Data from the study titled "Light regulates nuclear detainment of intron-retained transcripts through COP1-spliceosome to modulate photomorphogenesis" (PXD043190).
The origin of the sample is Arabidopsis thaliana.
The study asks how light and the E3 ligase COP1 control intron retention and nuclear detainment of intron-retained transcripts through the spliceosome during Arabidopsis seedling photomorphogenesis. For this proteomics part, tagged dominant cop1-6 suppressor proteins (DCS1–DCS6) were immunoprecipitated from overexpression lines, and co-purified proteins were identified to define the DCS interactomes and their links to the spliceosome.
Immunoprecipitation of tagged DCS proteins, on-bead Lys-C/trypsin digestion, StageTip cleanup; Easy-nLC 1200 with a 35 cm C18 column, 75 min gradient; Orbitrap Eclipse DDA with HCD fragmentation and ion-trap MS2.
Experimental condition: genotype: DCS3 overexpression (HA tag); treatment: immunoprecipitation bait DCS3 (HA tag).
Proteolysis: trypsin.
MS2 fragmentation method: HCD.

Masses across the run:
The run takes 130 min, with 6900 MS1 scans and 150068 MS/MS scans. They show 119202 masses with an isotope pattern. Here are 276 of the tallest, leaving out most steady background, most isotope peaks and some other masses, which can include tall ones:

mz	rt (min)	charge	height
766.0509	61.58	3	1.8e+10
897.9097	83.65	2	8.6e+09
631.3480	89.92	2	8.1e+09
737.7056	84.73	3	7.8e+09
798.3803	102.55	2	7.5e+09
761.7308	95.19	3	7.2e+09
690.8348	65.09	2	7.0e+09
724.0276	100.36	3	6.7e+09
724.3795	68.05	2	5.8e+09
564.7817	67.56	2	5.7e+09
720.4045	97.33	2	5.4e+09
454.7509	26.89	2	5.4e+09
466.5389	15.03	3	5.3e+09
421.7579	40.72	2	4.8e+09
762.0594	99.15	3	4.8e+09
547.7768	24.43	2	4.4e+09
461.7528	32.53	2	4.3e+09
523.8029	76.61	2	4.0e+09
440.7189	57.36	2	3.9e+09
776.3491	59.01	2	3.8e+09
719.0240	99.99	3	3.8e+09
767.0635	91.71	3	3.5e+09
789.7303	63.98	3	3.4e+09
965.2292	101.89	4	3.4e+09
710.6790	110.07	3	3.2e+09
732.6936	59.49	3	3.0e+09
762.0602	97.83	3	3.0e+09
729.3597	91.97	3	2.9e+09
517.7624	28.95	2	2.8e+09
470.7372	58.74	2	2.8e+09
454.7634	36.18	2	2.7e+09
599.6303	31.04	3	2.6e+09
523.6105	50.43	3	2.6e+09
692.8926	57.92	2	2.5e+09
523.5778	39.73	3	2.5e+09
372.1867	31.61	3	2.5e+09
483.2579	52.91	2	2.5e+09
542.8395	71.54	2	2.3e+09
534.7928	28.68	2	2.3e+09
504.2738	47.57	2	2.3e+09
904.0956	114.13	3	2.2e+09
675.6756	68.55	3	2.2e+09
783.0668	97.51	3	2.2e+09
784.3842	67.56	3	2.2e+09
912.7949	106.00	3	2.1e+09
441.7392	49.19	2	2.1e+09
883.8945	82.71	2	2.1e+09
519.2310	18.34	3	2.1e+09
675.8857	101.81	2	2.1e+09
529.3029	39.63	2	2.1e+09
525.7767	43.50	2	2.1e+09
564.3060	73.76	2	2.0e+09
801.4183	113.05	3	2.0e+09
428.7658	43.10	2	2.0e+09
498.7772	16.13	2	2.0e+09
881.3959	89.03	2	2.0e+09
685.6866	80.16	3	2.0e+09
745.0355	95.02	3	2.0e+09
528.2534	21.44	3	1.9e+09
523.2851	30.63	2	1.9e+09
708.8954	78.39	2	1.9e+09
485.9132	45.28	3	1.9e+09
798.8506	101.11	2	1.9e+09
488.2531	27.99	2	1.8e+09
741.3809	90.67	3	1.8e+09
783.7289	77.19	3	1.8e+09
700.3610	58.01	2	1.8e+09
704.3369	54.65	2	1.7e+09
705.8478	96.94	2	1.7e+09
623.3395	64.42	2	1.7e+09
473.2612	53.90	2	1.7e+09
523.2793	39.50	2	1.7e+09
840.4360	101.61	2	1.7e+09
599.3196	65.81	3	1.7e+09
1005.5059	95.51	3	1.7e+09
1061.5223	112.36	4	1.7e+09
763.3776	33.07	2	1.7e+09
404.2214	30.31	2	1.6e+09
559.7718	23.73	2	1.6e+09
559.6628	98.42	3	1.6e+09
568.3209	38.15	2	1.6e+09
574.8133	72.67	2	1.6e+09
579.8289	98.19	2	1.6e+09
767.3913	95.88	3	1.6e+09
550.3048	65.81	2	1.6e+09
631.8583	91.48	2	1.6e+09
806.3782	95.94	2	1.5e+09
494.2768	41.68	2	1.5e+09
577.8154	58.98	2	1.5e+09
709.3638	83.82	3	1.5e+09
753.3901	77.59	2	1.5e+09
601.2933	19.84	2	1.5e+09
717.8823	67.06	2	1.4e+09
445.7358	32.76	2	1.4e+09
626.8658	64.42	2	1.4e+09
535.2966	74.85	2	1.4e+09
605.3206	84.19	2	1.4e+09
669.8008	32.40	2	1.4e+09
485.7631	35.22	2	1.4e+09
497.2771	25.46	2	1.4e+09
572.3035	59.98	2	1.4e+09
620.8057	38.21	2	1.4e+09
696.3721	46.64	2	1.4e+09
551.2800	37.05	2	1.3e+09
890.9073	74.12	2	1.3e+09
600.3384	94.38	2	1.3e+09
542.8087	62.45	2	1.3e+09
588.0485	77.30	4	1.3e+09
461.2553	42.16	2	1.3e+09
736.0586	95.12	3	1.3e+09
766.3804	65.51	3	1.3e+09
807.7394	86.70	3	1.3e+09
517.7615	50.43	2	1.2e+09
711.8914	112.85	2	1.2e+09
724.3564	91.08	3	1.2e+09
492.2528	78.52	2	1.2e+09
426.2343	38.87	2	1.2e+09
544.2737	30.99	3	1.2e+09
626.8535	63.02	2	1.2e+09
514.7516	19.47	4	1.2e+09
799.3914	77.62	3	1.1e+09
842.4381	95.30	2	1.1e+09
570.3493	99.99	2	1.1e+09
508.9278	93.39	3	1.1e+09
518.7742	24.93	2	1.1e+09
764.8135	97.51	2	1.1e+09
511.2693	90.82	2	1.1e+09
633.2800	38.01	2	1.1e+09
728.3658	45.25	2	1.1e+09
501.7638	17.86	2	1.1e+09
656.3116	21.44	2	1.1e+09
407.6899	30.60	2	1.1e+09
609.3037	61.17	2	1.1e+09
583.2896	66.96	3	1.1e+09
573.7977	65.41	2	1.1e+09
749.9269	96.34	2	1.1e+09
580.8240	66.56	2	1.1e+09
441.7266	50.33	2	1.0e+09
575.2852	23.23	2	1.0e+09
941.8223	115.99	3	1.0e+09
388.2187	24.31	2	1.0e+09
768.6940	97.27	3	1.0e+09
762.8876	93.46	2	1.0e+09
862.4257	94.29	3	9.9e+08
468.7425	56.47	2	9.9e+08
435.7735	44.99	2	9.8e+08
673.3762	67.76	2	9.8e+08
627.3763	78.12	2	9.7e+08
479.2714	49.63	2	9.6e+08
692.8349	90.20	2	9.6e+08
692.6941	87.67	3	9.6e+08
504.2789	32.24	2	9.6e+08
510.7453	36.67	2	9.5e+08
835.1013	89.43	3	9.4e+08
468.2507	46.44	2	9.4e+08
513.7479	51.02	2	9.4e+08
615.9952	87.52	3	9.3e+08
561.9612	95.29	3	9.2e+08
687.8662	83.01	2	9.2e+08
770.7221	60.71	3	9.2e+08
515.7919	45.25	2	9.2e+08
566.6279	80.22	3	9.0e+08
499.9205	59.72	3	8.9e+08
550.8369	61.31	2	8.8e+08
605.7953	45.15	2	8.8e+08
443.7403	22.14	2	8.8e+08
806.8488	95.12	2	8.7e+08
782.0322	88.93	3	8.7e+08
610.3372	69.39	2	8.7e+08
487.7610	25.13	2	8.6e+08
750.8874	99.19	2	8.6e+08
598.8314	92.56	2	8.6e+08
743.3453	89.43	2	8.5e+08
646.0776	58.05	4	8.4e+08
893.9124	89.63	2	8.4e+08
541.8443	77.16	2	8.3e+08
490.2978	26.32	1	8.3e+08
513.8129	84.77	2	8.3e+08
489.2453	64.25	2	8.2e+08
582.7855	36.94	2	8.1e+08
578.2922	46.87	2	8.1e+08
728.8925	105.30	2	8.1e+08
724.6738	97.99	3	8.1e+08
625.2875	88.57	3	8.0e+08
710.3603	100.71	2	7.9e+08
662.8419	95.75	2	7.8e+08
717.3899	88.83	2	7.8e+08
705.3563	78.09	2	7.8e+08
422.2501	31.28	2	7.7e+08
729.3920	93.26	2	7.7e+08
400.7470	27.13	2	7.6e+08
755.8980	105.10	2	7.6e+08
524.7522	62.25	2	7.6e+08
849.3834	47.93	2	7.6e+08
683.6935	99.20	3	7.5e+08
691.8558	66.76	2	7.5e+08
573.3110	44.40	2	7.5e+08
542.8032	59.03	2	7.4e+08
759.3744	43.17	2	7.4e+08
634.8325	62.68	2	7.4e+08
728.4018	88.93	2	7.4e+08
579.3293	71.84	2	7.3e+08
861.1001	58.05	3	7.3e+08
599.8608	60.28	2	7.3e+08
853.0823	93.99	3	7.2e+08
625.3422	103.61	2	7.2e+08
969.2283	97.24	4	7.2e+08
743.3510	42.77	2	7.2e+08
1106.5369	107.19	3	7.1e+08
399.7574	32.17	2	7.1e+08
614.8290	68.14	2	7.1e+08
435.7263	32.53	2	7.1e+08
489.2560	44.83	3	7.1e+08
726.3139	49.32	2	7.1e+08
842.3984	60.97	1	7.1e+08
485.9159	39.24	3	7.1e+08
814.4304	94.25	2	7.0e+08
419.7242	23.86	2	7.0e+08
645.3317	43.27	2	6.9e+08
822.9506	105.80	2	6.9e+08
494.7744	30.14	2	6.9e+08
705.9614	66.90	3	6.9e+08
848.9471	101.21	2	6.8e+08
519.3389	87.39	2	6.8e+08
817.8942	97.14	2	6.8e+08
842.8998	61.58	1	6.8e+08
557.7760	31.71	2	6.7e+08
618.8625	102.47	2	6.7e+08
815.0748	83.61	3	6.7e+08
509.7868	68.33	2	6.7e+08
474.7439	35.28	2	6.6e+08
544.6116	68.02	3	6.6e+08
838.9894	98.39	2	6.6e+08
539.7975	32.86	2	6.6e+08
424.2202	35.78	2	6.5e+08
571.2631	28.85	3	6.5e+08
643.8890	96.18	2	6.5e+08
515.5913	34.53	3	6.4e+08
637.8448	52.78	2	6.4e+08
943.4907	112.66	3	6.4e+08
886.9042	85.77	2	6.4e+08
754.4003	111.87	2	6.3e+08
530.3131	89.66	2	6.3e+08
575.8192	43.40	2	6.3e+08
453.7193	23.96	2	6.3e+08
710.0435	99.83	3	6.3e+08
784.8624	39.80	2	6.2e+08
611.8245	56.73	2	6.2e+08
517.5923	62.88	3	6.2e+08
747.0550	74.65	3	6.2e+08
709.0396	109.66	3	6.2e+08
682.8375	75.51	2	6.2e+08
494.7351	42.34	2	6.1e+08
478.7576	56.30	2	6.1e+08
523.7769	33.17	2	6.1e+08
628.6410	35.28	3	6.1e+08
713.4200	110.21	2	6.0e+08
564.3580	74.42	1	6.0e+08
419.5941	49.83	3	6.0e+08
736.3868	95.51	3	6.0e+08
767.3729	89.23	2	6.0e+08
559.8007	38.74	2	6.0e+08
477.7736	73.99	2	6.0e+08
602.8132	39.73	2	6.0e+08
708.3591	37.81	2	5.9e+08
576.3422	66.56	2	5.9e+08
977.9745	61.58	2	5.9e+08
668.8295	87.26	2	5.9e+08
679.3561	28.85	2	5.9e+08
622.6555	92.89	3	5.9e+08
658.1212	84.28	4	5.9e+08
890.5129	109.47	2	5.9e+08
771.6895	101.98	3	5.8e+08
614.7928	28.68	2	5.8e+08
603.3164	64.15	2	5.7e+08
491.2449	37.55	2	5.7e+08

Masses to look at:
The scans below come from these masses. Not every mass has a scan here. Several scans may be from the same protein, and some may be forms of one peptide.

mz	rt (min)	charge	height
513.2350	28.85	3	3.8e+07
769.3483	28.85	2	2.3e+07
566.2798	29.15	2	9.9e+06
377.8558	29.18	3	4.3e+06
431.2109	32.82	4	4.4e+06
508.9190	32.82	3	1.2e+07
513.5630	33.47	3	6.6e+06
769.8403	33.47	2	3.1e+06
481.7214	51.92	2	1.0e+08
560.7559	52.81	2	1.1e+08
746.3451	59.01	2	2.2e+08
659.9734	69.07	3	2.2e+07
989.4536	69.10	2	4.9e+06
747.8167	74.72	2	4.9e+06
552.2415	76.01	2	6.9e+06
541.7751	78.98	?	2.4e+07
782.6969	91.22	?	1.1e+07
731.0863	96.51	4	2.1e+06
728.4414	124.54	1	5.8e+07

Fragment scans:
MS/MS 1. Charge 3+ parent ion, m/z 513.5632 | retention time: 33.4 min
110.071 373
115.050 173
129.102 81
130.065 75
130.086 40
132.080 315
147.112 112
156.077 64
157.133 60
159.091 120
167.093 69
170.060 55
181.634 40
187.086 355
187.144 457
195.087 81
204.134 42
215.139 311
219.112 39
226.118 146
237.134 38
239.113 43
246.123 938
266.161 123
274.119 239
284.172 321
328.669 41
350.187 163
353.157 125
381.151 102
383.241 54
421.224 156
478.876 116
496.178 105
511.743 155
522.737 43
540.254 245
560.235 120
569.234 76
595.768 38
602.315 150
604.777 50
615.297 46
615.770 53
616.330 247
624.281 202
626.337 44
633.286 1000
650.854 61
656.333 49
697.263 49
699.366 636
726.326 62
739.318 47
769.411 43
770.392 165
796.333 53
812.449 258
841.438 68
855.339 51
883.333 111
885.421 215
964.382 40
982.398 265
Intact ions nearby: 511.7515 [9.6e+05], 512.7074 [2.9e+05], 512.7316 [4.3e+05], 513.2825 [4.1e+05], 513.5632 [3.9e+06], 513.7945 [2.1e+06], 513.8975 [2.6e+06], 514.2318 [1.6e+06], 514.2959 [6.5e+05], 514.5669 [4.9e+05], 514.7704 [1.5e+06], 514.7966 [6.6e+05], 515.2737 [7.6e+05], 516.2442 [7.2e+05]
Interpreted peaks: 147.112 = y1 +K, 284.172 = y2 +H, 383.241 = y3 +V, 626.337 = y5 +GW, 770.392 = y7 +GS, 885.421 = y8 +N(deam), 511.743 = y9^2 +H, 540.254 = y10^2 +G, 604.777 = y11^2 +E, 633.286 = y12^2 +G, 726.326 = y13^2 +W, 274.119 = b2 +SW, 129.102 = y1-H2O, 130.086 = y1-NH3, 266.161 = y2-H2O, 595.768 = y11-H2O^2, 624.281 = y12-H2O^2, 246.123 = a2, 167.093 = internal GH-CO, 195.087 = internal GH, 237.134 = internal VH, 381.151 = internal GEGH, 110.071 = imm. H, 159.091 = imm. W
Match: SWGEGHN(deam)GSGWVHK [99%]
From: Protein LIKE EARLY STARVATION, chloroplastic (LESV, Q5EAH9)

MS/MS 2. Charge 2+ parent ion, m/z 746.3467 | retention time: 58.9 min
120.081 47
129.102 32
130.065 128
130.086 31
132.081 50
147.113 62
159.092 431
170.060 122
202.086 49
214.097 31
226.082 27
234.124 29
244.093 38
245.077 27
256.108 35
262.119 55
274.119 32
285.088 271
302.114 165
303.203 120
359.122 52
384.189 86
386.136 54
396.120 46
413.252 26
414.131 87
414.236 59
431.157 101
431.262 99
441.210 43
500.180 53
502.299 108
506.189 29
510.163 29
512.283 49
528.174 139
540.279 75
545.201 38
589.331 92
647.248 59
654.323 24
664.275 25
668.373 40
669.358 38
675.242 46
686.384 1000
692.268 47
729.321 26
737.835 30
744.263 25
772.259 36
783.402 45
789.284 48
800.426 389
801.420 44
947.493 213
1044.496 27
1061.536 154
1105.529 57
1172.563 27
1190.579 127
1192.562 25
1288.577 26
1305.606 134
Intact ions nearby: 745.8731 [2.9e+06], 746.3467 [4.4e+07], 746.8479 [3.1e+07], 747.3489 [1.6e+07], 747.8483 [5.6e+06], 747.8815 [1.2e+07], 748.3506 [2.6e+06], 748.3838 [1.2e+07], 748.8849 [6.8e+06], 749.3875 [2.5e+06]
Interpreted peaks: 147.113 = y1 +K, 303.203 = y3 +GV, 431.262 = y4 +Q, 502.299 = y5 +A, 589.331 = y6 +S, 686.384 = y7 +P, 800.426 = y8 +N, 947.493 = y9 +F, 1061.536 = y10 +N, 1190.579 = y11 +E, 1305.606 = y12 +D, 302.114 = b2 +WD, 431.157 = b3 +E, 545.201 = b4 +N, 692.268 = b5 +F, 129.102 = y1-H2O, 130.086 = y1-NH3, 413.252 = y4-H2O, 414.236 = y4-NH3, 668.373 = y7-H2O, 669.358 = y7-NH3, 783.402 = y8-NH3, 1172.563 = y11-H2O, 1288.577 = y12-NH3, 528.174 = b4-NH3, 675.242 = b5-NH3, 789.284 = b6-NH3, 274.119 = a2, 664.275 = a5, 737.835 = prec-NH3^2, 226.082 = internal EN-H2O, 234.124 = internal NF-CO, 244.093 = internal EN, 245.077 = internal DE, 262.119 = internal NF, 359.122 = internal DEN, 384.189 = internal PSAQ, 441.210 = internal PSAQG, 506.189 = internal DENF, 540.279 = internal PSAQGV, 120.081 = imm. F, 159.092 = imm. W
Match: WDENFNPSAQGVK [99%]
From: Protein LIKE EARLY STARVATION, chloroplastic (LESV, Q5EAH9)

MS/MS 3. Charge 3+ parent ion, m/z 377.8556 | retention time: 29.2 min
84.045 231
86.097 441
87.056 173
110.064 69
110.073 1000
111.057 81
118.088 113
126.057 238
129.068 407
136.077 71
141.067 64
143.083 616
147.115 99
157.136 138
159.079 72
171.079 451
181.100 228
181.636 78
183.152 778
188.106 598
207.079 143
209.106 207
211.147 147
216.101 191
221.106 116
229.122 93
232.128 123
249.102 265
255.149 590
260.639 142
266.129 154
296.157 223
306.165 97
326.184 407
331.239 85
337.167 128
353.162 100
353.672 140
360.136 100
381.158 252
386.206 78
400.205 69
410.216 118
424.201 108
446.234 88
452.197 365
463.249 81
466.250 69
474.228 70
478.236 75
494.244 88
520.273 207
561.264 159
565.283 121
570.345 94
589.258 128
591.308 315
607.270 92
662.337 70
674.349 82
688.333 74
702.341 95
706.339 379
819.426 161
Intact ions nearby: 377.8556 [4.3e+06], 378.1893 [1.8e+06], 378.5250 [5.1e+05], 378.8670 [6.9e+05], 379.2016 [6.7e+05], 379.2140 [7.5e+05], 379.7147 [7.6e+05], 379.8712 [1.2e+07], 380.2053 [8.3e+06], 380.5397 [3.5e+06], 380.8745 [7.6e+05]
Interpreted peaks: 118.088 = y1 +V, 255.149 = y2 +H, 326.184 = y3 +A, 463.249 = y4 +H, 232.128 = y4^2, 520.273 = y5 +G, 260.639 = y5^2, 591.308 = y6 +A, 296.157 = y6^2, 706.339 = y7 +D, 353.672 = y7^2, 819.426 = y8 +L, 410.216 = y8^2, 306.165 = y9^3 +P, 216.101 = b2 +NT, 688.333 = y7-H2O, 87.056 = a1, 188.106 = a2, 129.068 = internal AG, 183.152 = internal PL-CO, 209.106 = internal HA, 211.147 = internal PL, 229.122 = internal LD, 266.129 = internal AGH, 337.167 = internal AGHA, 381.158 = internal DAGH, 86.097 = imm. L/I, 110.073 = imm. H
Match: NTPLDAGHAHV [99%]
From: Protein LIKE EARLY STARVATION, chloroplastic (LESV, Q5EAH9)

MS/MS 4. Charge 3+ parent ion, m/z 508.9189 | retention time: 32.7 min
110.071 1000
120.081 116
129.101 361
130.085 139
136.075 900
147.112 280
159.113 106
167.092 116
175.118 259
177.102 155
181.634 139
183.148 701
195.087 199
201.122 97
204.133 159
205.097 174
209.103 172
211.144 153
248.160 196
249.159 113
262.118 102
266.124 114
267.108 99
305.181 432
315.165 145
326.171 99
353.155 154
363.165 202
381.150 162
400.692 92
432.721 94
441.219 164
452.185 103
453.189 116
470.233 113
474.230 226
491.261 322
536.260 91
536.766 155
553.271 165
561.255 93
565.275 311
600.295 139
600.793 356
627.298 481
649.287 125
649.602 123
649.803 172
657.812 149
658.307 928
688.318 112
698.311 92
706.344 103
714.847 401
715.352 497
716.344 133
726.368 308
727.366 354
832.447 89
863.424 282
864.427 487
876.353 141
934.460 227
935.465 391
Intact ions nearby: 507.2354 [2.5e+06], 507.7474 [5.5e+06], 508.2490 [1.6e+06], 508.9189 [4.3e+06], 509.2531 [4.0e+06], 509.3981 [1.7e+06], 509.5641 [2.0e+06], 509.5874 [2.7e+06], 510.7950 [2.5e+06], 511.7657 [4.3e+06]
Interpreted peaks: 175.118 = y1 +R, 441.219 = y3 +HE, 627.298 = y4 +W, 726.368 = y5 +V, 863.424 = y6 +H, 934.460 = y7 +A, 536.260 = y8^2 +H, 600.295 = y10^2 +AG, 657.812 = y11^2 +D, 211.144 = b2 +PL, 326.171 = b3 +D, 649.287 = y11-NH3^2, 183.148 = a2, 266.124 = internal AGH, 381.150 = internal DAGH, 453.189 = internal WHE, 110.071 = imm. H
Match: PLDAGHAHVWHER [99%]
From: Protein LIKE EARLY STARVATION, chloroplastic (LESV, Q5EAH9)

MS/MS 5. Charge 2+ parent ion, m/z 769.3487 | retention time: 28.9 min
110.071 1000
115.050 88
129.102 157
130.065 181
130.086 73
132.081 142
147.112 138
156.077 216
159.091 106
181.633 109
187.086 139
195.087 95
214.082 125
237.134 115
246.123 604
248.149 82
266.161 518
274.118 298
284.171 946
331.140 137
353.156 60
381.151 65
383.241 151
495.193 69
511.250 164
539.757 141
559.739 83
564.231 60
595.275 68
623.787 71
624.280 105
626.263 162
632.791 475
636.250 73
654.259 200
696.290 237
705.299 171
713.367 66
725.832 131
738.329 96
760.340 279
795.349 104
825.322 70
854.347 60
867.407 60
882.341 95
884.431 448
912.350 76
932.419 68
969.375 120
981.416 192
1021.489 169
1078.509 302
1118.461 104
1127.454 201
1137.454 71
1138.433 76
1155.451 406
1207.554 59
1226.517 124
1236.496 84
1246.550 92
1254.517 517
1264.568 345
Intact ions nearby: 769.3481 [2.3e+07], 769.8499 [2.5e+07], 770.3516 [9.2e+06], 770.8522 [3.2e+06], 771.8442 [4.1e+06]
Relative to scan 1, the neutral mass is about 0.98 Da lighter. The peaks in common include that scan's b2, y1, y2 and y3. Moved by the same mass, divided by the ion's charge: scan 1's y8 to 884.431, y9^2 to 511.250, y10^2 to 539.757, y12^2 to 632.791, y13^2 to 725.832.
Interpreted peaks: 147.112 = y1 +K, 284.171 = y2 +H, 383.241 = y3 +V, 713.367 = y6 +SGW, 884.431 = y8 +NG, 1021.489 = y9 +H, 511.250 = y9^2, 1078.509 = y10 +G, 539.757 = y10^2, 1207.554 = y11 +E, 1264.568 = y12 +G, 632.791 = y12^2, 725.832 = y13^2 +W, 274.118 = b2 +SW, 331.140 = b3 +G, 654.259 = b6 +EGH, 825.322 = b8 +NG, 912.350 = b9 +S, 969.375 = b10 +G, 1155.451 = b11 +W, 1254.517 = b12 +V, 696.290 = b13^2 +H, 129.102 = y1-H2O, 130.086 = y1-NH3, 266.161 = y2-H2O, 867.407 = y8-NH3, 595.275 = y11-H2O^2, 1246.550 = y12-H2O, 623.787 = y12-H2O^2, 624.280 = y12-NH3^2, 636.250 = b6-H2O, 1137.454 = b11-H2O, 1138.433 = b11-NH3, 1236.496 = b12-H2O, 246.123 = a2, 626.263 = a6, 1127.454 = a11, 760.340 = prec-H2O^2, 195.087 = internal GH, 237.134 = internal VH, 381.151 = internal GEGH, 110.071 = imm. H, 159.091 = imm. W
Match: SWGEGHNGSGWVHK [99%]
From: Protein LIKE EARLY STARVATION, chloroplastic (LESV, Q5EAH9)

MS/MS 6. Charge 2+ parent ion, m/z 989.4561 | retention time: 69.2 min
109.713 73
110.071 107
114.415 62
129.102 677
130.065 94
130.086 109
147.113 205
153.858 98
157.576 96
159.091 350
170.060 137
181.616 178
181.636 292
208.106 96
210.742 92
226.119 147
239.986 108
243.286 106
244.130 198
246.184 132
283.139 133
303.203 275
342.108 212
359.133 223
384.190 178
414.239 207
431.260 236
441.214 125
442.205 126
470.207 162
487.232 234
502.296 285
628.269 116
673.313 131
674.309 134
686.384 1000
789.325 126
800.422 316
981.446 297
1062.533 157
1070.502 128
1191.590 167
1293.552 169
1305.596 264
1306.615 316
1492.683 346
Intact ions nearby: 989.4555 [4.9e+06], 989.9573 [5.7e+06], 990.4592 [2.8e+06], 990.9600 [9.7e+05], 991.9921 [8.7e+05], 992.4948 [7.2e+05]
Relative to scan 2, this peptide measures about 486.22 Da heavier. Shared peaks include scan 2's y1, y3, y4, y5, y7, y8 and y12.
Interpreted peaks: 147.113 = y1 +K, 246.184 = y2 +V, 303.203 = y3 +G, 431.260 = y4 +Q, 502.296 = y5 +A, 686.384 = y7 +PS, 800.422 = y8 +N, 1305.596 = y12, 359.133 = b3 +WGD, 487.232 = b4 +K, 673.313 = b5 +W, 129.102 = y1-H2O, 130.086 = y1-NH3, 414.239 = y4-NH3, 470.207 = b4-NH3, 244.130 = internal DK, 384.190 = internal PSAQ, 159.091 = imm. W
Match: WGDKWDENFNPSAQGVK [99%]
From: Protein LIKE EARLY STARVATION, chloroplastic (LESV, Q5EAH9)

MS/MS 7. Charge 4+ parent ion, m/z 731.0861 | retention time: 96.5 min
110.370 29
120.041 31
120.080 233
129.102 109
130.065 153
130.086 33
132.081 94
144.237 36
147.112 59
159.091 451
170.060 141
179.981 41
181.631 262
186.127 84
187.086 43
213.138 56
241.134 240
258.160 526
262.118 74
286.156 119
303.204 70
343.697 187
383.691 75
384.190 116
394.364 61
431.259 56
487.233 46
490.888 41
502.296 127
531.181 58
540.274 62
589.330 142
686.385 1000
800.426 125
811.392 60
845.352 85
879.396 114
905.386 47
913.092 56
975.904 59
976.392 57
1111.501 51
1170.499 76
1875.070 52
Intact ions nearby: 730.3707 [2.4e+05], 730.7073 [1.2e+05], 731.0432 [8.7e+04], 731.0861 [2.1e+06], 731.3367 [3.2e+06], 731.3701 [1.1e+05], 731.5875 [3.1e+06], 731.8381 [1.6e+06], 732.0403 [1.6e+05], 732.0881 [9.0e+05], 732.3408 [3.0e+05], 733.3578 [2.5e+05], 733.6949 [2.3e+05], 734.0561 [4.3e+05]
Against scan 6, the neutral mass is about 943.42 Da heavier. Recurring here: scan 6's y1, y3, y4, y5, y7 and y8.
Interpreted peaks: 147.112 = y1 +K, 303.204 = y3 +GV, 431.259 = y4 +Q, 502.296 = y5 +A, 589.330 = y6 +S, 686.385 = y7 +P, 343.697 = y7^2, 800.426 = y8 +N, 879.396 = y23^3, 286.156 = b2 +WV, 129.102 = y1-H2O, 130.086 = y1-NH3, 1170.499 = b10-NH3, 258.160 = a2, 262.118 = internal NF, 384.190 = internal PSAQ, 487.233 = internal GWDK, 540.274 = internal PSAQGV, 120.080 = imm. F, 159.091 = imm. W
Match: WVGDGWDKWGDKWDENFNPSAQGVK [90%]
From: Protein LIKE EARLY STARVATION, chloroplastic (LESV, Q5EAH9)

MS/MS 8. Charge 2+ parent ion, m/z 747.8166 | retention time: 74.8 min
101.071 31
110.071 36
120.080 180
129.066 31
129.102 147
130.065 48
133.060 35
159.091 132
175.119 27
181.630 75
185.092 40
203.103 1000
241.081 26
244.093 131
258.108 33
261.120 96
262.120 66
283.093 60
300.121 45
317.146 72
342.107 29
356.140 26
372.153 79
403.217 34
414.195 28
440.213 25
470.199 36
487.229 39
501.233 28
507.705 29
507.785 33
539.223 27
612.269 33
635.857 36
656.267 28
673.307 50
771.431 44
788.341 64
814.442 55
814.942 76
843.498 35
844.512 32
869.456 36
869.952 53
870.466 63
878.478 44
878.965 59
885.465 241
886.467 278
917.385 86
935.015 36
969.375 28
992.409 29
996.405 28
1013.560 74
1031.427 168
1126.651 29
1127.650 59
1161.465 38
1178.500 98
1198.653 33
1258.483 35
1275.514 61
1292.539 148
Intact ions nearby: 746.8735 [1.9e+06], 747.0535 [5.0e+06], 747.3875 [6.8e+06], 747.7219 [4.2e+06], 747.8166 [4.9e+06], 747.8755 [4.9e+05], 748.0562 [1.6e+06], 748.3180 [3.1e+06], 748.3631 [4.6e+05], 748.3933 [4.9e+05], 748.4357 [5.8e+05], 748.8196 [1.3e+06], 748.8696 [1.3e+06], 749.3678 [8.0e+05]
Relative to scan 6, this peptide measures about 483.28 Da lighter. Shared peaks include scan 6's b4 and b5. Shifted by that mass: that scan's y7 to 203.103 (y2 here), y8 to 317.146 (y3 here).
Interpreted peaks: 203.103 = y2 +PS, 317.146 = y3 +N, 487.229 = b4, 673.307 = b5 +W, 788.341 = b6 +D, 917.385 = b7 +E, 1031.427 = b8 +N, 1178.500 = b9 +F, 1292.539 = b10 +N, 185.092 = y2-H2O, 300.121 = y3-NH3, 470.199 = b4-NH3, 507.705 = b8-NH3^2, 1161.465 = b9-NH3, 1275.514 = b10-NH3, 244.093 = internal EN, 262.120 = internal NF, 120.080 = imm. F, 159.091 = imm. W
Match: WGDKWDENFNPS [99%]
From: Protein LIKE EARLY STARVATION, chloroplastic (LESV, Q5EAH9)

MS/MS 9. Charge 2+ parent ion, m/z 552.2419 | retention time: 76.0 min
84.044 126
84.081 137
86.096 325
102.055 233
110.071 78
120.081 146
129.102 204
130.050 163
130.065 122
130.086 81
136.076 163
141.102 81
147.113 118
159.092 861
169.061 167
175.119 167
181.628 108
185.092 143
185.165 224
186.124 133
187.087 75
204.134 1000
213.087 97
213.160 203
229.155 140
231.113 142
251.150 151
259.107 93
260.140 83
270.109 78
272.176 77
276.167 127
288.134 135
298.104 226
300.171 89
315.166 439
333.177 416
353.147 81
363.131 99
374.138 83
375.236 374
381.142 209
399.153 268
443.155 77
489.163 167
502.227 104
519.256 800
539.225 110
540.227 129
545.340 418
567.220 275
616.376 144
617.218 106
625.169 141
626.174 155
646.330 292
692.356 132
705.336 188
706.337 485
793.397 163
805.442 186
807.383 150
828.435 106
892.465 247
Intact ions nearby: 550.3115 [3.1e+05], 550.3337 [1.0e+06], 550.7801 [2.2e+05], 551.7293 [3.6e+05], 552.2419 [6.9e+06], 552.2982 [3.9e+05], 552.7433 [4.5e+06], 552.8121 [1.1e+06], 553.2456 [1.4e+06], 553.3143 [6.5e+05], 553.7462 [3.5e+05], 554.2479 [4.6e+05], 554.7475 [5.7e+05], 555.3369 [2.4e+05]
Interpreted peaks: 147.113 = y1 +K, 204.134 = y2 +G, 333.177 = y3 +E, 519.256 = y4 +W, 705.336 = y5 +W, 169.061 = b2 +(pyro)-QG, 298.104 = b3 +E, 399.153 = b4 +T, 129.102 = y1-H2O, 130.086 = y1-NH3, 186.124 = y2-H2O, 315.166 = y3-H2O, 502.227 = y4-NH3, 381.142 = b4-H2O, 567.220 = b5-H2O, 84.044 = a1, 270.109 = a3, 260.140 = internal TW-CO, 288.134 = internal TW, 84.081 = imm. K-NH3, 102.055 = imm. E, 159.092 = imm. W
Match: (pyro)-QGETWWEGK [99%]
From: Protein LIKE EARLY STARVATION, chloroplastic (LESV, Q5EAH9)

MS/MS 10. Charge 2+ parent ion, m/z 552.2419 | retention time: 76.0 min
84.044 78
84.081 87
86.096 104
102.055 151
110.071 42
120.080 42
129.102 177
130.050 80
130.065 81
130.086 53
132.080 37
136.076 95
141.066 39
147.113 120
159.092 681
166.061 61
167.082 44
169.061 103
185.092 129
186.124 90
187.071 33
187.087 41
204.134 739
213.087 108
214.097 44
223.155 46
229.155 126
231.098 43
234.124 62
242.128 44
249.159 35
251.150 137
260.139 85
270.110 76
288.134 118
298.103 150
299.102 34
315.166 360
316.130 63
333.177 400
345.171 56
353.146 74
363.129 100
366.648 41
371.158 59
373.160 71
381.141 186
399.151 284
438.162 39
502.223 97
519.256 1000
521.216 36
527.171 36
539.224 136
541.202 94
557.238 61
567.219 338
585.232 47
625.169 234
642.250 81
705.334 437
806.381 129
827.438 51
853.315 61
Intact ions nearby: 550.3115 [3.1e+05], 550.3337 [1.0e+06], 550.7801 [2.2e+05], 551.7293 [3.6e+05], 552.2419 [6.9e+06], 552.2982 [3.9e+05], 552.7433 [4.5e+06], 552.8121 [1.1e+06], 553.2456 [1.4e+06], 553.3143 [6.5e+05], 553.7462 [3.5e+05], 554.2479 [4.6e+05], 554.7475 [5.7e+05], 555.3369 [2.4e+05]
The same precursor as scan 9 and at about the same time. The peaks in common include that scan's b2, b3, b4, y1, y2, y3, y4 and y5.
Interpreted peaks: 147.113 = y1 +K, 204.134 = y2 +G, 333.177 = y3 +E, 519.256 = y4 +W, 705.334 = y5 +W, 806.381 = y6 +T, 169.061 = b2 +(pyro)-QG, 298.103 = b3 +E, 399.151 = b4 +T, 585.232 = b5 +W, 129.102 = y1-H2O, 130.086 = y1-NH3, 186.124 = y2-H2O, 315.166 = y3-H2O, 381.141 = b4-H2O, 567.219 = b5-H2O, 84.044 = a1, 141.066 = a2, 270.110 = a3, 371.158 = a4, 557.238 = a5, 187.071 = internal GE, 213.087 = internal ET-H2O, 231.098 = internal ET, 260.139 = internal TW-CO, 288.134 = internal TW, 316.130 = internal WE, 84.081 = imm. K-NH3, 102.055 = imm. E, 159.092 = imm. W
Match: (pyro)-QGETWWEGK [99%]
From: Protein LIKE EARLY STARVATION, chloroplastic (LESV, Q5EAH9)

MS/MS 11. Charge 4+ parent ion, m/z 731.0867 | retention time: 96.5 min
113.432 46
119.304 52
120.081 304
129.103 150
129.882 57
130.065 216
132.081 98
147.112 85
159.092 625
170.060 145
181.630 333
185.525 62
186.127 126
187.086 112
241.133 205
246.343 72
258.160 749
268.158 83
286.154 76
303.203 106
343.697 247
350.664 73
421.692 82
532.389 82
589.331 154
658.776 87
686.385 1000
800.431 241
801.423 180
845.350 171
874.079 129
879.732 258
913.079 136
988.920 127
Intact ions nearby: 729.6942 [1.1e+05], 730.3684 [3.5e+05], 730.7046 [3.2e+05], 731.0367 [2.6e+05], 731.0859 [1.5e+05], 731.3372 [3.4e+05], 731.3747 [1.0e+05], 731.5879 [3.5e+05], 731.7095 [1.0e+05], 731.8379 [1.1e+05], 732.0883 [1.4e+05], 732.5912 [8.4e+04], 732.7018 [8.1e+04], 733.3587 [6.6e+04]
Same precursor as scan 7 and at about the same time. Shared peaks include scan 7's b2, y1, y3, y6, y7, y7^2 and y8.
Interpreted peaks: 147.112 = y1 +K, 303.203 = y3 +GV, 589.331 = y6 +SAQ, 686.385 = y7 +P, 343.697 = y7^2, 800.431 = y8 +N, 286.154 = b2 +WV, 129.103 = y1-H2O, 258.160 = a2, 120.081 = imm. F, 159.092 = imm. W
Match: WVGDGWDKWGDKWDENFNPSAQGVK [90%]
From: Protein LIKE EARLY STARVATION, chloroplastic (LESV, Q5EAH9)

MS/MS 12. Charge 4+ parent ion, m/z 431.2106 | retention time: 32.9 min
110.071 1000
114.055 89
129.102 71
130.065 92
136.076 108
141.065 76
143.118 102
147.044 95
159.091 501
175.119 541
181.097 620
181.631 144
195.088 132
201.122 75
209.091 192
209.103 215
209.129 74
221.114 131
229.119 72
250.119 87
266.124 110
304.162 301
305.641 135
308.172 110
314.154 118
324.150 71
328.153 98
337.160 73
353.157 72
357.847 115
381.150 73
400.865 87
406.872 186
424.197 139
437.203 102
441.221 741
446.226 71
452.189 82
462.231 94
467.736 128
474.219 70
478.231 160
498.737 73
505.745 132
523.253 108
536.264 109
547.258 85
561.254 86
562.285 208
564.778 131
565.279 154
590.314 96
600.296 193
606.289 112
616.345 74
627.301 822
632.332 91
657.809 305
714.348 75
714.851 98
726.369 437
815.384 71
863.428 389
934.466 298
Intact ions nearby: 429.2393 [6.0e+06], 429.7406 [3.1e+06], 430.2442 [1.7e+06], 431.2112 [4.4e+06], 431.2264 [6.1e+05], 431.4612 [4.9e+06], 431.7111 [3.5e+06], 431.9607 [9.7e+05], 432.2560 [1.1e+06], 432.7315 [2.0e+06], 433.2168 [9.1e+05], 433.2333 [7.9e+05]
Relative to scan 4, the neutral mass is about 197.08 Da heavier. The two peak together, so the shorter may have broken off the longer in the ion source. Recurring here: scan 4's y3, y4, y5, y6, y7, y8^2, y10^2 and y11^2. Shifted by that mass: that scan's b3 to 523.253 (b5 here).
Interpreted peaks: 175.119 = y1 +R, 304.162 = y2 +E, 441.221 = y3 +H, 221.114 = y3^2, 627.301 = y4 +W, 314.154 = y4^2, 726.369 = y5 +V, 863.428 = y6 +H, 934.466 = y7 +A, 467.736 = y7^2, 536.264 = y8^2 +H, 357.847 = y8^3, 564.778 = y9^2 +G, 600.296 = y10^2 +A, 657.809 = y11^2 +D, 714.348 = y12^2 +L, 523.253 = b5, 498.737 = b10^2, 424.197 = y3-NH3, 305.641 = y4-NH3^2, 181.097 = internal T(-h2o)P, 195.088 = internal GH, 201.122 = internal LD-CO, 209.103 = internal HA, 229.119 = internal LD, 266.124 = internal AGH, 308.172 = internal AHV, 337.160 = internal AGHA, 381.150 = internal DAGH, 110.071 = imm. H, 159.091 = imm. W, 565.279 = y9^2+i, 714.851 = y12^2+i
Match: NT(-h2o)PLDAGHAHVWHER [85%]
From: Protein LIKE EARLY STARVATION, chloroplastic (LESV, Q5EAH9)

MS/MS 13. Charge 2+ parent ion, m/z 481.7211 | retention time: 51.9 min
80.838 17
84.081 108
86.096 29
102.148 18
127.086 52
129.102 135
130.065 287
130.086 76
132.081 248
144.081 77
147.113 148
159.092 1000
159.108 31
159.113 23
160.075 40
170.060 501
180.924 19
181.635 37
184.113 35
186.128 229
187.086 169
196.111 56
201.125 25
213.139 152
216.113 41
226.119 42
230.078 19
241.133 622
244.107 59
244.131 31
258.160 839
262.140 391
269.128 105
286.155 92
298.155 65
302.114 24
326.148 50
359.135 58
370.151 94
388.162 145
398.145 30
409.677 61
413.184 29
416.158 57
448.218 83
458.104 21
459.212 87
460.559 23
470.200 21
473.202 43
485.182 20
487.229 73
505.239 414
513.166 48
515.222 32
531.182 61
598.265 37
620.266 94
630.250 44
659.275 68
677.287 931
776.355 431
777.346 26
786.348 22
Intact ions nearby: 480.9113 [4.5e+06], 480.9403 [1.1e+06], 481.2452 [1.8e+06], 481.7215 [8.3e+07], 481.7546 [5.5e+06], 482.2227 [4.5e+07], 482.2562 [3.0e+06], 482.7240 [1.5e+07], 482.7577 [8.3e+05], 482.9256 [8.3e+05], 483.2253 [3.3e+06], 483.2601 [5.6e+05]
Interpreted peaks: 147.113 = y1 +K, 262.140 = y2 +D, 448.218 = y3 +W, 505.239 = y4 +G, 620.266 = y5 +D, 677.287 = y6 +G, 776.355 = y7 +V, 286.155 = b2 +WV, 515.222 = b5 +GDG, 129.102 = y1-H2O, 130.086 = y1-NH3, 244.131 = y2-H2O, 487.229 = y4-H2O, 659.275 = y6-H2O, 258.160 = a2, 216.113 = internal GW-CO, 230.078 = internal GDG, 244.107 = internal GW, 302.114 = internal WD, 359.135 = internal DGW, 416.158 = internal GDGW, 84.081 = imm. K-NH3, 159.092 = imm. W
Match: WVGDGWDK [99%]
From: Protein LIKE EARLY STARVATION, chloroplastic (LESV, Q5EAH9)

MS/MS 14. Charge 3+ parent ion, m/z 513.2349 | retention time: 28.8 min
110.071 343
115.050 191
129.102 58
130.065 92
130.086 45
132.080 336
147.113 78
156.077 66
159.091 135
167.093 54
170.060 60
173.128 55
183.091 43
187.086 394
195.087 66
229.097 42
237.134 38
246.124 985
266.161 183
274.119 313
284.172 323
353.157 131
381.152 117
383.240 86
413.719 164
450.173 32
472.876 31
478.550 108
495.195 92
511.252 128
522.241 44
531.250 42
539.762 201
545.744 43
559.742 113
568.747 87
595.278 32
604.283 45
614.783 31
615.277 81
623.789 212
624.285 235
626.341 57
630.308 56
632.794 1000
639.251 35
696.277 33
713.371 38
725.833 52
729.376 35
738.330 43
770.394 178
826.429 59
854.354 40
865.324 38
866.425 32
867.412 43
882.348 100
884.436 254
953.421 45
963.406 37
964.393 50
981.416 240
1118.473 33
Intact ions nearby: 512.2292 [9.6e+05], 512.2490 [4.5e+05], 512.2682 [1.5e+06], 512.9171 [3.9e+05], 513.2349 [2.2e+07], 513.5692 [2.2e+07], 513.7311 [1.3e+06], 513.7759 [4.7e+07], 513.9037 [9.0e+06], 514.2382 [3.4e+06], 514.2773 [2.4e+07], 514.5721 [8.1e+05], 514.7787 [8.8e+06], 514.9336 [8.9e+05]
The same neutral mass as scan 5, at another charge and at about the same time. Shared peaks include that scan's y2, y3, y6, y8, y9^2, y10^2, y12^2 and y13^2.
Interpreted peaks: 147.113 = y1 +K, 284.172 = y2 +H, 383.240 = y3 +V, 626.341 = y5 +GW, 713.371 = y6 +S, 770.394 = y7 +G, 884.436 = y8 +N, 511.252 = y9^2 +H, 539.762 = y10^2 +G, 604.283 = y11^2 +E, 632.794 = y12^2 +G, 725.833 = y13^2 +W, 274.119 = b2 +SW, 129.102 = y1-H2O, 130.086 = y1-NH3, 266.161 = y2-H2O, 866.425 = y8-H2O, 867.412 = y8-NH3, 531.250 = y10-NH3^2, 595.278 = y11-H2O^2, 623.789 = y12-H2O^2, 624.285 = y12-NH3^2, 246.124 = a2, 167.093 = internal GH-CO, 195.087 = internal GH, 237.134 = internal VH, 381.152 = internal GEGH, 110.071 = imm. H, 159.091 = imm. W
Match: SWGEGHNGSGWVHK [99%]
From: Protein LIKE EARLY STARVATION, chloroplastic (LESV, Q5EAH9)

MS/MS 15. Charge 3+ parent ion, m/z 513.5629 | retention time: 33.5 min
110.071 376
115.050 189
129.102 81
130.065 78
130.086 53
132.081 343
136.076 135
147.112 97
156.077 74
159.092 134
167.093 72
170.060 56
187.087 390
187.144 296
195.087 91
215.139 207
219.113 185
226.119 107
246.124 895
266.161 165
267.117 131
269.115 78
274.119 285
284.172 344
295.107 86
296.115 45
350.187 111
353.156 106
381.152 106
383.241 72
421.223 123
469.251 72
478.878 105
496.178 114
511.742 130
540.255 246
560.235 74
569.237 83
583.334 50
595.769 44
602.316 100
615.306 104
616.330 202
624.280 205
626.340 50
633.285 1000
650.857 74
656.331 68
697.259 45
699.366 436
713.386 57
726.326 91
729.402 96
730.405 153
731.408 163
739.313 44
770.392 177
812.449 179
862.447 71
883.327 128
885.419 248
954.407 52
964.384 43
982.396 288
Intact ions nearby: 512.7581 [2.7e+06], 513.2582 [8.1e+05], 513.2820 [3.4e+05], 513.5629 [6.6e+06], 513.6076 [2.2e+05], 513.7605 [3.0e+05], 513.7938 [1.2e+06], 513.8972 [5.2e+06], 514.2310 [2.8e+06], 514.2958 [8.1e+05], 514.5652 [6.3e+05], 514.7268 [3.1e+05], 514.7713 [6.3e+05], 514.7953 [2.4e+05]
Same precursor as scan 1 and at about the same time. The peaks in common include scan 1's y3, y5, y7, y8, y9^2, y10^2, y12^2 and y13^2.
Interpreted peaks: 147.112 = y1 +K, 284.172 = y2 +H, 383.241 = y3 +V, 626.340 = y5 +GW, 770.392 = y7 +GS, 885.419 = y8 +N(deam), 511.742 = y9^2 +H, 540.255 = y10^2 +G, 633.285 = y12^2 +GE, 726.326 = y13^2 +W, 274.119 = b2 +SW, 129.102 = y1-H2O, 130.086 = y1-NH3, 266.161 = y2-H2O, 595.769 = y11-H2O^2, 624.280 = y12-H2O^2, 246.124 = a2, 167.093 = internal GH-CO, 195.087 = internal GH, 381.152 = internal GEGH, 110.071 = imm. H, 159.092 = imm. W
Match: SWGEGHN(deam)GSGWVHK [99%]
From: Protein LIKE EARLY STARVATION, chloroplastic (LESV, Q5EAH9)

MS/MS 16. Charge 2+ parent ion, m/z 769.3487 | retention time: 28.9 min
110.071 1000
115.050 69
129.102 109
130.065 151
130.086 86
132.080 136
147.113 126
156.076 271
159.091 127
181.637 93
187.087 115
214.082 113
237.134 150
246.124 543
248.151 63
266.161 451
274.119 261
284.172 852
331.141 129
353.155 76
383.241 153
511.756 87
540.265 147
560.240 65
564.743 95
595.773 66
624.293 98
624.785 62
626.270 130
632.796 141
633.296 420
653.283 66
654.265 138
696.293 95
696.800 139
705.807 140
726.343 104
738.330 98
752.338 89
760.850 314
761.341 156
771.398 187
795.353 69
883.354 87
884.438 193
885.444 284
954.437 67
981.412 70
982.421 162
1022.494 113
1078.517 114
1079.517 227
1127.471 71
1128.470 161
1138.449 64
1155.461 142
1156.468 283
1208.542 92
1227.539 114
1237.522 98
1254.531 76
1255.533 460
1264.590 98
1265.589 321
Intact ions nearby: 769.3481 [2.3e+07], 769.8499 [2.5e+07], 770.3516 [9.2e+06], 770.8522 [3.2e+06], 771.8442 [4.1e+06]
Same precursor as scan 5 and at about the same time. Shared peaks include that scan's b13^2, y1, y2, y3, y8, y10, y12 and y12^2.
Interpreted peaks: 147.113 = y1 +K, 284.172 = y2 +H, 383.241 = y3 +V, 884.438 = y8, 1078.517 = y10 +GH, 1264.590 = y12 +GE, 632.796 = y12^2, 274.119 = b2 +SW, 331.141 = b3 +G, 654.265 = b6 +EGH, 1155.461 = b11, 1254.531 = b12 +V, 696.293 = b13^2 +H, 129.102 = y1-H2O, 130.086 = y1-NH3, 266.161 = y2-H2O, 595.773 = y11-NH3^2, 246.124 = a2, 626.270 = a6, 1127.471 = a11, 237.134 = internal VH, 110.071 = imm. H, 159.091 = imm. W, 696.800 = b13^2+i
Match: SWGEGHNGSGWVHK [99%]
From: Protein LIKE EARLY STARVATION, chloroplastic (LESV, Q5EAH9)

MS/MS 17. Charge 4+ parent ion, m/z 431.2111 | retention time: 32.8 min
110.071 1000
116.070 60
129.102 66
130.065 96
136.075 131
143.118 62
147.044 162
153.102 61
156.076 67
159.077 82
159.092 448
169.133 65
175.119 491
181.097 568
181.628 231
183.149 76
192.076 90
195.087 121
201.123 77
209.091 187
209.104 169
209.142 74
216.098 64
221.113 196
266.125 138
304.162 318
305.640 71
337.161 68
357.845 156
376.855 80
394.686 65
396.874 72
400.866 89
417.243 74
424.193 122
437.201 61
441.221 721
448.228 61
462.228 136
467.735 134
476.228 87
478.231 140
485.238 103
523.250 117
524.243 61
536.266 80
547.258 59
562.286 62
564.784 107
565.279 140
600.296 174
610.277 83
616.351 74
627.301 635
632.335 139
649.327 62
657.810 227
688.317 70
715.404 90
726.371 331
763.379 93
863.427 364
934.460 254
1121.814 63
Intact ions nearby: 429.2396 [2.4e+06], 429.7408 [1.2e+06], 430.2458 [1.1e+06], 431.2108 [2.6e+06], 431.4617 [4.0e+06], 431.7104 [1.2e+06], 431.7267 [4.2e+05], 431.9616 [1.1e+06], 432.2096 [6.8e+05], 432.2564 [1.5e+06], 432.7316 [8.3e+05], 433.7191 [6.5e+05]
Interpreted peaks: 175.119 = y1 +R, 304.162 = y2 +E, 441.221 = y3 +H, 221.113 = y3^2, 627.301 = y4 +W, 726.371 = y5 +V, 863.427 = y6 +H, 934.460 = y7 +A, 467.735 = y7^2, 536.266 = y8^2 +H, 357.845 = y8^3, 564.784 = y9^2 +G, 376.855 = y9^3, 600.296 = y10^2 +A, 657.810 = y11^2 +D, 523.250 = b5, 394.686 = b8^2 +AGH, 424.193 = y3-NH3, 610.277 = y4-NH3, 305.640 = y4-NH3^2, 153.102 = internal T(-h2o)P-CO, 181.097 = internal T(-h2o)P, 195.087 = internal GH, 209.104 = internal HA, 266.125 = internal AGH, 337.161 = internal AGHA, 110.071 = imm. H, 159.092 = imm. W
Match: NT(-h2o)PLDAGHAHVWHER [45%]; alternatively NTPLD(-h2o)AGHAHVWHER [15%]
Localization is not certain.
From: Protein LIKE EARLY STARVATION, chloroplastic (LESV, Q5EAH9), if the peptide is right

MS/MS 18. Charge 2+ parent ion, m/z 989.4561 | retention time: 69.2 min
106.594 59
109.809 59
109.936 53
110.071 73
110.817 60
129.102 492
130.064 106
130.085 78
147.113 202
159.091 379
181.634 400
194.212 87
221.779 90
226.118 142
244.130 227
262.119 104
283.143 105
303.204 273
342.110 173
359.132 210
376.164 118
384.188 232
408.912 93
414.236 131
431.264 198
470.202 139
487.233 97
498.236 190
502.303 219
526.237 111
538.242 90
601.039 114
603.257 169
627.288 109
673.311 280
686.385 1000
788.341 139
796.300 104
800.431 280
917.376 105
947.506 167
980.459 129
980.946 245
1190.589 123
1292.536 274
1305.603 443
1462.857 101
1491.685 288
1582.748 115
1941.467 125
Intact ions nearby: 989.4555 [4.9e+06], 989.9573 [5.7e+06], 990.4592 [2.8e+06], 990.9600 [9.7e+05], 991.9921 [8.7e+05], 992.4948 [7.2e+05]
The same precursor as scan 6 and at about the same time. Recurring here: scan 6's b5, y1, y3, y4, y5, y7, y8 and y12.
Interpreted peaks: 147.113 = y1 +K, 303.204 = y3 +GV, 431.264 = y4 +Q, 502.303 = y5 +A, 686.385 = y7 +PS, 800.431 = y8 +N, 947.506 = y9 +F, 1190.589 = y11 +EN, 1305.603 = y12 +D, 1491.685 = y13 +W, 359.132 = b3 +WGD, 487.233 = b4 +K, 673.311 = b5 +W, 788.341 = b6 +D, 917.376 = b7 +E, 1292.536 = b10 +NFN, 129.102 = y1-H2O, 130.085 = y1-NH3, 414.236 = y4-NH3, 470.202 = b4-NH3, 980.459 = prec-H2O^2, 980.946 = prec-NH3^2, 244.130 = internal DK, 262.119 = internal NF, 376.164 = internal NFN, 384.188 = internal PSAQ, 159.091 = imm. W
Match: WGDKWDENFNPSAQGVK [99%]
From: Protein LIKE EARLY STARVATION, chloroplastic (LESV, Q5EAH9)

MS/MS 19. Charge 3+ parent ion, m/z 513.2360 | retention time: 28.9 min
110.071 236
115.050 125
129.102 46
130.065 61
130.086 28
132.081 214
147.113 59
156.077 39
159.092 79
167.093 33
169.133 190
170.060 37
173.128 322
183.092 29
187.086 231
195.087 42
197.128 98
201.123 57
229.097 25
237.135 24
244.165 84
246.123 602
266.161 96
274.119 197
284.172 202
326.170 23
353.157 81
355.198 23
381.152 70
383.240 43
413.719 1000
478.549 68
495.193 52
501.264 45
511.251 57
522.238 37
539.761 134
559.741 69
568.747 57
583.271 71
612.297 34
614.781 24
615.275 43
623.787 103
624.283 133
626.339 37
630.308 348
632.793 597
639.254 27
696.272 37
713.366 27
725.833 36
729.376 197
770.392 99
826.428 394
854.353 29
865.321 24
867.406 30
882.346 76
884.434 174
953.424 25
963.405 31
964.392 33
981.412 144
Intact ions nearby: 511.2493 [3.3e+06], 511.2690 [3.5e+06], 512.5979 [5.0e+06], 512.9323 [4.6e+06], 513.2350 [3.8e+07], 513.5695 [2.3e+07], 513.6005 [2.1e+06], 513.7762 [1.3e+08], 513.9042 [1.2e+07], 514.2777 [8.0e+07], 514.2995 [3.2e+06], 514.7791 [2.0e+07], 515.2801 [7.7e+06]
Same precursor as scan 14 and at about the same time. The peaks in common include scan 14's y5, y6, y7, y8, y9^2, y10^2, y12^2 and y13^2.
Interpreted peaks: 147.113 = y1 +K, 284.172 = y2 +H, 383.240 = y3 +V, 626.339 = y5 +GW, 713.366 = y6 +S, 770.392 = y7 +G, 884.434 = y8 +N, 511.251 = y9^2 +H, 539.761 = y10^2 +G, 632.793 = y12^2 +GE, 725.833 = y13^2 +W, 274.119 = b2 +SW, 129.102 = y1-H2O, 130.086 = y1-NH3, 266.161 = y2-H2O, 867.406 = y8-NH3, 623.787 = y12-H2O^2, 624.283 = y12-NH3^2, 246.123 = a2, 381.152 = internal GEGH, 110.071 = imm. H, 159.092 = imm. W
Match: SWGEGHNGSGWVHK [99%]
From: Protein LIKE EARLY STARVATION, chloroplastic (LESV, Q5EAH9)
Likely also present: SLPVEEQPK (2+, m/z 513.78): 201.123 = b2, 244.165 = y2, 501.264 = y4, 630.308 = y5, 729.376 = y6, 826.428 = y7

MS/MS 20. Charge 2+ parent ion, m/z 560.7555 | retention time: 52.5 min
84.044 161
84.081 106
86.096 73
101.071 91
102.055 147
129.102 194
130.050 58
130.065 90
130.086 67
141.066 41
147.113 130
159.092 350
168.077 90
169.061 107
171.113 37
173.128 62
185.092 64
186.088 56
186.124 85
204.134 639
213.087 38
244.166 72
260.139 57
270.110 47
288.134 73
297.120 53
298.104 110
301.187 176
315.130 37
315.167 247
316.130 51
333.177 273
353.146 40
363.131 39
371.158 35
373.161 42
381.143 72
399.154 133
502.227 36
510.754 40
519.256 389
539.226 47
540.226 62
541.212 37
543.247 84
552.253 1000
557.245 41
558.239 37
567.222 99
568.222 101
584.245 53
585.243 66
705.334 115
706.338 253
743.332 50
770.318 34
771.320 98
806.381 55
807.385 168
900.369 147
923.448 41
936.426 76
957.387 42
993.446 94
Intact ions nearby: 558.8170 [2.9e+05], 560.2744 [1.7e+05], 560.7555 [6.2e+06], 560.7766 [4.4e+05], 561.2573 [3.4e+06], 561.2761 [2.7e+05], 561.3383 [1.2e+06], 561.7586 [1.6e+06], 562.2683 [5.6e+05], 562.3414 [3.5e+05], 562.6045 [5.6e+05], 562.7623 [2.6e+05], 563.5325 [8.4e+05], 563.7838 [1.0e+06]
Relative to scan 9, this peptide measures about 17.03 Da heavier. Shared peaks include scan 9's y1, y2, y3, y4 and y5. Moved by the same mass: scan 9's b2 to 186.088, b3 to 315.130.
Interpreted peaks: 147.113 = y1 +K, 204.134 = y2 +G, 333.177 = y3 +E, 519.256 = y4 +W, 705.334 = y5 +W, 806.381 = y6 +T, 186.088 = b2 +QG, 315.130 = b3 +E, 129.102 = y1-H2O, 130.086 = y1-NH3, 186.124 = y2-H2O, 315.167 = y3-H2O, 502.227 = y4-NH3, 168.077 = b2-H2O, 169.061 = b2-NH3, 297.120 = b3-H2O, 298.104 = b3-NH3, 399.154 = b4-NH3, 584.245 = b5-H2O, 101.071 = a1, 260.139 = internal TW-CO, 288.134 = internal TW, 316.130 = internal WE, 84.044 = imm. E-H2O, 84.081 = imm. K-NH3, 102.055 = imm. E, 159.092 = imm. W
Match: QGETWWEGK [99%]
From: Protein LIKE EARLY STARVATION, chloroplastic (LESV, Q5EAH9)

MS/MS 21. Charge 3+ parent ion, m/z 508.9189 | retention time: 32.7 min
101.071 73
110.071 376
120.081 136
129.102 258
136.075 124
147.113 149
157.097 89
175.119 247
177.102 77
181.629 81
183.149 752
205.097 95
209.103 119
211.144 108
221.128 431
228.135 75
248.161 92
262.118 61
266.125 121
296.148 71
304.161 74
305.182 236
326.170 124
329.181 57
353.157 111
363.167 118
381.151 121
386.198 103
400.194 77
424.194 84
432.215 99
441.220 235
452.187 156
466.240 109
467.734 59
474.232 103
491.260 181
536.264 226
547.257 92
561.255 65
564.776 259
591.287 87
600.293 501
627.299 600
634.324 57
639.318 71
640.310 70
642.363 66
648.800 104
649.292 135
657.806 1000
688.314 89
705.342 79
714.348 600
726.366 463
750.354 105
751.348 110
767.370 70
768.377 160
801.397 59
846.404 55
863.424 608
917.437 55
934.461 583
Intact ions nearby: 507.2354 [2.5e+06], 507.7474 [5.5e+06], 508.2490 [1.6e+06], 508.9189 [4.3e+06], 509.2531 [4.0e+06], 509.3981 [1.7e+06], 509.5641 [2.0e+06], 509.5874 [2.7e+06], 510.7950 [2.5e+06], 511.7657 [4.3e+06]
Same precursor as scan 4 and at about the same time. Shared peaks include that scan's y3, y4, y5, y6, y7, y8^2, y10^2 and y11^2.
Interpreted peaks: 175.119 = y1 +R, 304.161 = y2 +E, 441.220 = y3 +H, 627.299 = y4 +W, 726.366 = y5 +V, 863.424 = y6 +H, 432.215 = y6^2, 934.461 = y7 +A, 467.734 = y7^2, 536.264 = y8^2 +H, 564.776 = y9^2 +G, 600.293 = y10^2 +A, 657.806 = y11^2 +D, 714.348 = y12^2 +L, 211.144 = b2 +PL, 326.170 = b3 +D, 591.287 = b6 +AGH, 296.148 = b6^2, 400.194 = b8^2 +AH, 424.194 = y3-NH3, 846.404 = y6-NH3, 917.437 = y7-NH3, 648.800 = y11-H2O^2, 649.292 = y11-NH3^2, 705.342 = y12-H2O^2, 183.149 = a2, 209.103 = internal HA, 266.125 = internal AGH, 381.151 = internal DAGH, 110.071 = imm. H
Match: PLDAGHAHVWHER [99%]
From: Protein LIKE EARLY STARVATION, chloroplastic (LESV, Q5EAH9)

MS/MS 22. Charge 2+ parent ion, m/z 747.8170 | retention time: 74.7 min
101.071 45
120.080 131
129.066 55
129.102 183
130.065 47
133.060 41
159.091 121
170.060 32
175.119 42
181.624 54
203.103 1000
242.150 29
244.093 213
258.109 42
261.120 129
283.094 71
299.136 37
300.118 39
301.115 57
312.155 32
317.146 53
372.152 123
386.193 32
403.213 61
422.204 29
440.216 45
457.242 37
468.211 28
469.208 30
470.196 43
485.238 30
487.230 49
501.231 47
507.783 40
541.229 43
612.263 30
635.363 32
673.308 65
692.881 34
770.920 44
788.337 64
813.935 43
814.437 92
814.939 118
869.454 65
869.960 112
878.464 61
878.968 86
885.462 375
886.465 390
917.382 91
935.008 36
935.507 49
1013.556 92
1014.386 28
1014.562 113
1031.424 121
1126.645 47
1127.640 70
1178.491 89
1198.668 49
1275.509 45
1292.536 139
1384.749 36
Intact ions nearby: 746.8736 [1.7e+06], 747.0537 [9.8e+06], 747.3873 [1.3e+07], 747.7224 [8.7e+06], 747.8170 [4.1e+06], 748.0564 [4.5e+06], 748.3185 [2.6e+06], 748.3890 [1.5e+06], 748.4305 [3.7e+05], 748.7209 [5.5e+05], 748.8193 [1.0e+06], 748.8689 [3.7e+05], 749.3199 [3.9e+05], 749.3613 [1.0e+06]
The same precursor as scan 8 and at about the same time. Shared peaks include scan 8's b5, b6, b7, b8, b9, b10, y2 and y3.
Interpreted peaks: 203.103 = y2 +PS, 317.146 = y3 +N, 487.230 = b4, 673.308 = b5 +W, 788.337 = b6 +D, 917.382 = b7 +E, 1031.424 = b8 +N, 1178.491 = b9 +F, 1292.536 = b10 +N, 299.136 = y3-H2O, 300.118 = y3-NH3, 1275.509 = b10-NH3, 120.080 = imm. F, 159.091 = imm. W
Match: WGDKWDENFNPS [99%]
From: Protein LIKE EARLY STARVATION, chloroplastic (LESV, Q5EAH9)

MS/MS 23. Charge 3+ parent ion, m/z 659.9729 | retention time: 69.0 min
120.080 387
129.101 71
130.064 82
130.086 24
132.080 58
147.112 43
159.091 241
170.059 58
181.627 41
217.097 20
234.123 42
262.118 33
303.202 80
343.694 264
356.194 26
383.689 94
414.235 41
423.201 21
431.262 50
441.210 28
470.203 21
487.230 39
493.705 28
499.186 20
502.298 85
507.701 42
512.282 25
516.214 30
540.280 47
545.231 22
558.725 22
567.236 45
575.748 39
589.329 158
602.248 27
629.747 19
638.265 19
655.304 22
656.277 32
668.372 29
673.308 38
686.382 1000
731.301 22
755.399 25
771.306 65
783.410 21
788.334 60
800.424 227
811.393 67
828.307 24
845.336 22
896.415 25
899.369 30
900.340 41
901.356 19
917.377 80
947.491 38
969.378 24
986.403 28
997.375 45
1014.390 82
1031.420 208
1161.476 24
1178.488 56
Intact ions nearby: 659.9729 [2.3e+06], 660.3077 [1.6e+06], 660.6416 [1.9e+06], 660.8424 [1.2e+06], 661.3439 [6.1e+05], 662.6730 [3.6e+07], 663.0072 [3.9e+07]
Same neutral mass as scan 6, in a different charge state and at about the same time. Recurring here: scan 6's b4, b5, y1, y3, y4, y5, y7 and y8.
Interpreted peaks: 147.112 = y1 +K, 303.202 = y3 +GV, 431.262 = y4 +Q, 502.298 = y5 +A, 589.329 = y6 +S, 686.382 = y7 +P, 343.694 = y7^2, 800.424 = y8 +N, 947.491 = y9 +F, 896.415 = y16^2, 487.230 = b4, 673.308 = b5 +W, 788.334 = b6 +D, 917.377 = b7 +E, 1031.420 = b8 +N, 516.214 = b8^2, 1178.488 = b9 +F, 129.101 = y1-H2O, 130.086 = y1-NH3, 414.235 = y4-NH3, 668.372 = y7-H2O, 470.203 = b4-NH3, 655.304 = b5-H2O, 656.277 = b5-NH3, 771.306 = b6-NH3, 899.369 = b7-H2O, 1014.390 = b8-NH3, 507.701 = b8-NH3^2, 234.123 = internal NF-CO, 262.118 = internal NF, 356.194 = internal AQGV, 441.210 = internal PSAQG, 540.280 = internal PSAQGV, 545.231 = internal DKWD, 120.080 = imm. F, 159.091 = imm. W
Match: WGDKWDENFNPSAQGVK [99%]
From: Protein LIKE EARLY STARVATION, chloroplastic (LESV, Q5EAH9)

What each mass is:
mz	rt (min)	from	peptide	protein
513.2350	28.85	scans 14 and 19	SWGEGHNGSGWVHK	LESV
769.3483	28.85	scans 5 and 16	SWGEGHNGSGWVHK	LESV
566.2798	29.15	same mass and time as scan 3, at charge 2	NTPLDAGHAHV	LESV
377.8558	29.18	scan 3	NTPLDAGHAHV	LESV
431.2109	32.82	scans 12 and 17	NT(-h2o)PLDAGHAHVWHER	LESV
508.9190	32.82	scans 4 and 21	PLDAGHAHVWHER	LESV
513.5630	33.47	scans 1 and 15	SWGEGHN(deam)GSGWVHK	LESV
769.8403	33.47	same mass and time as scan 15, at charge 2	SWGEGHN(deam)GSGWVHK	LESV
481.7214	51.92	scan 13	WVGDGWDK	LESV
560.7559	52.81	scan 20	QGETWWEGK	LESV
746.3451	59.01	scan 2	WDENFNPSAQGVK	LESV
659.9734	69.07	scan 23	WGDKWDENFNPSAQGVK	LESV
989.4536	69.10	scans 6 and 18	WGDKWDENFNPSAQGVK	LESV
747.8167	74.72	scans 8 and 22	WGDKWDENFNPS	LESV
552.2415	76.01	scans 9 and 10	(pyro)-QGETWWEGK	LESV
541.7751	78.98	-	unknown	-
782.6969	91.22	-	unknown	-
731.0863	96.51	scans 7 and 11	WVGDGWDKWGDKWDENFNPSAQGVK	LESV
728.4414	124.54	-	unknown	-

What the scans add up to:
- Scans 1, 2, 3, 4, 5, 6, 7, 8, 9, 10, 11, 12, 13, 14, 15, 16, 18, 19, 20, 21, 22 and 23: 10 peptides of Protein LIKE EARLY STARVATION, chloroplastic (LESV, Q5EAH9). These scans cover residues 440-454, 476-509 and 517-530 of its 578 residues. Scan 17 may belong here too.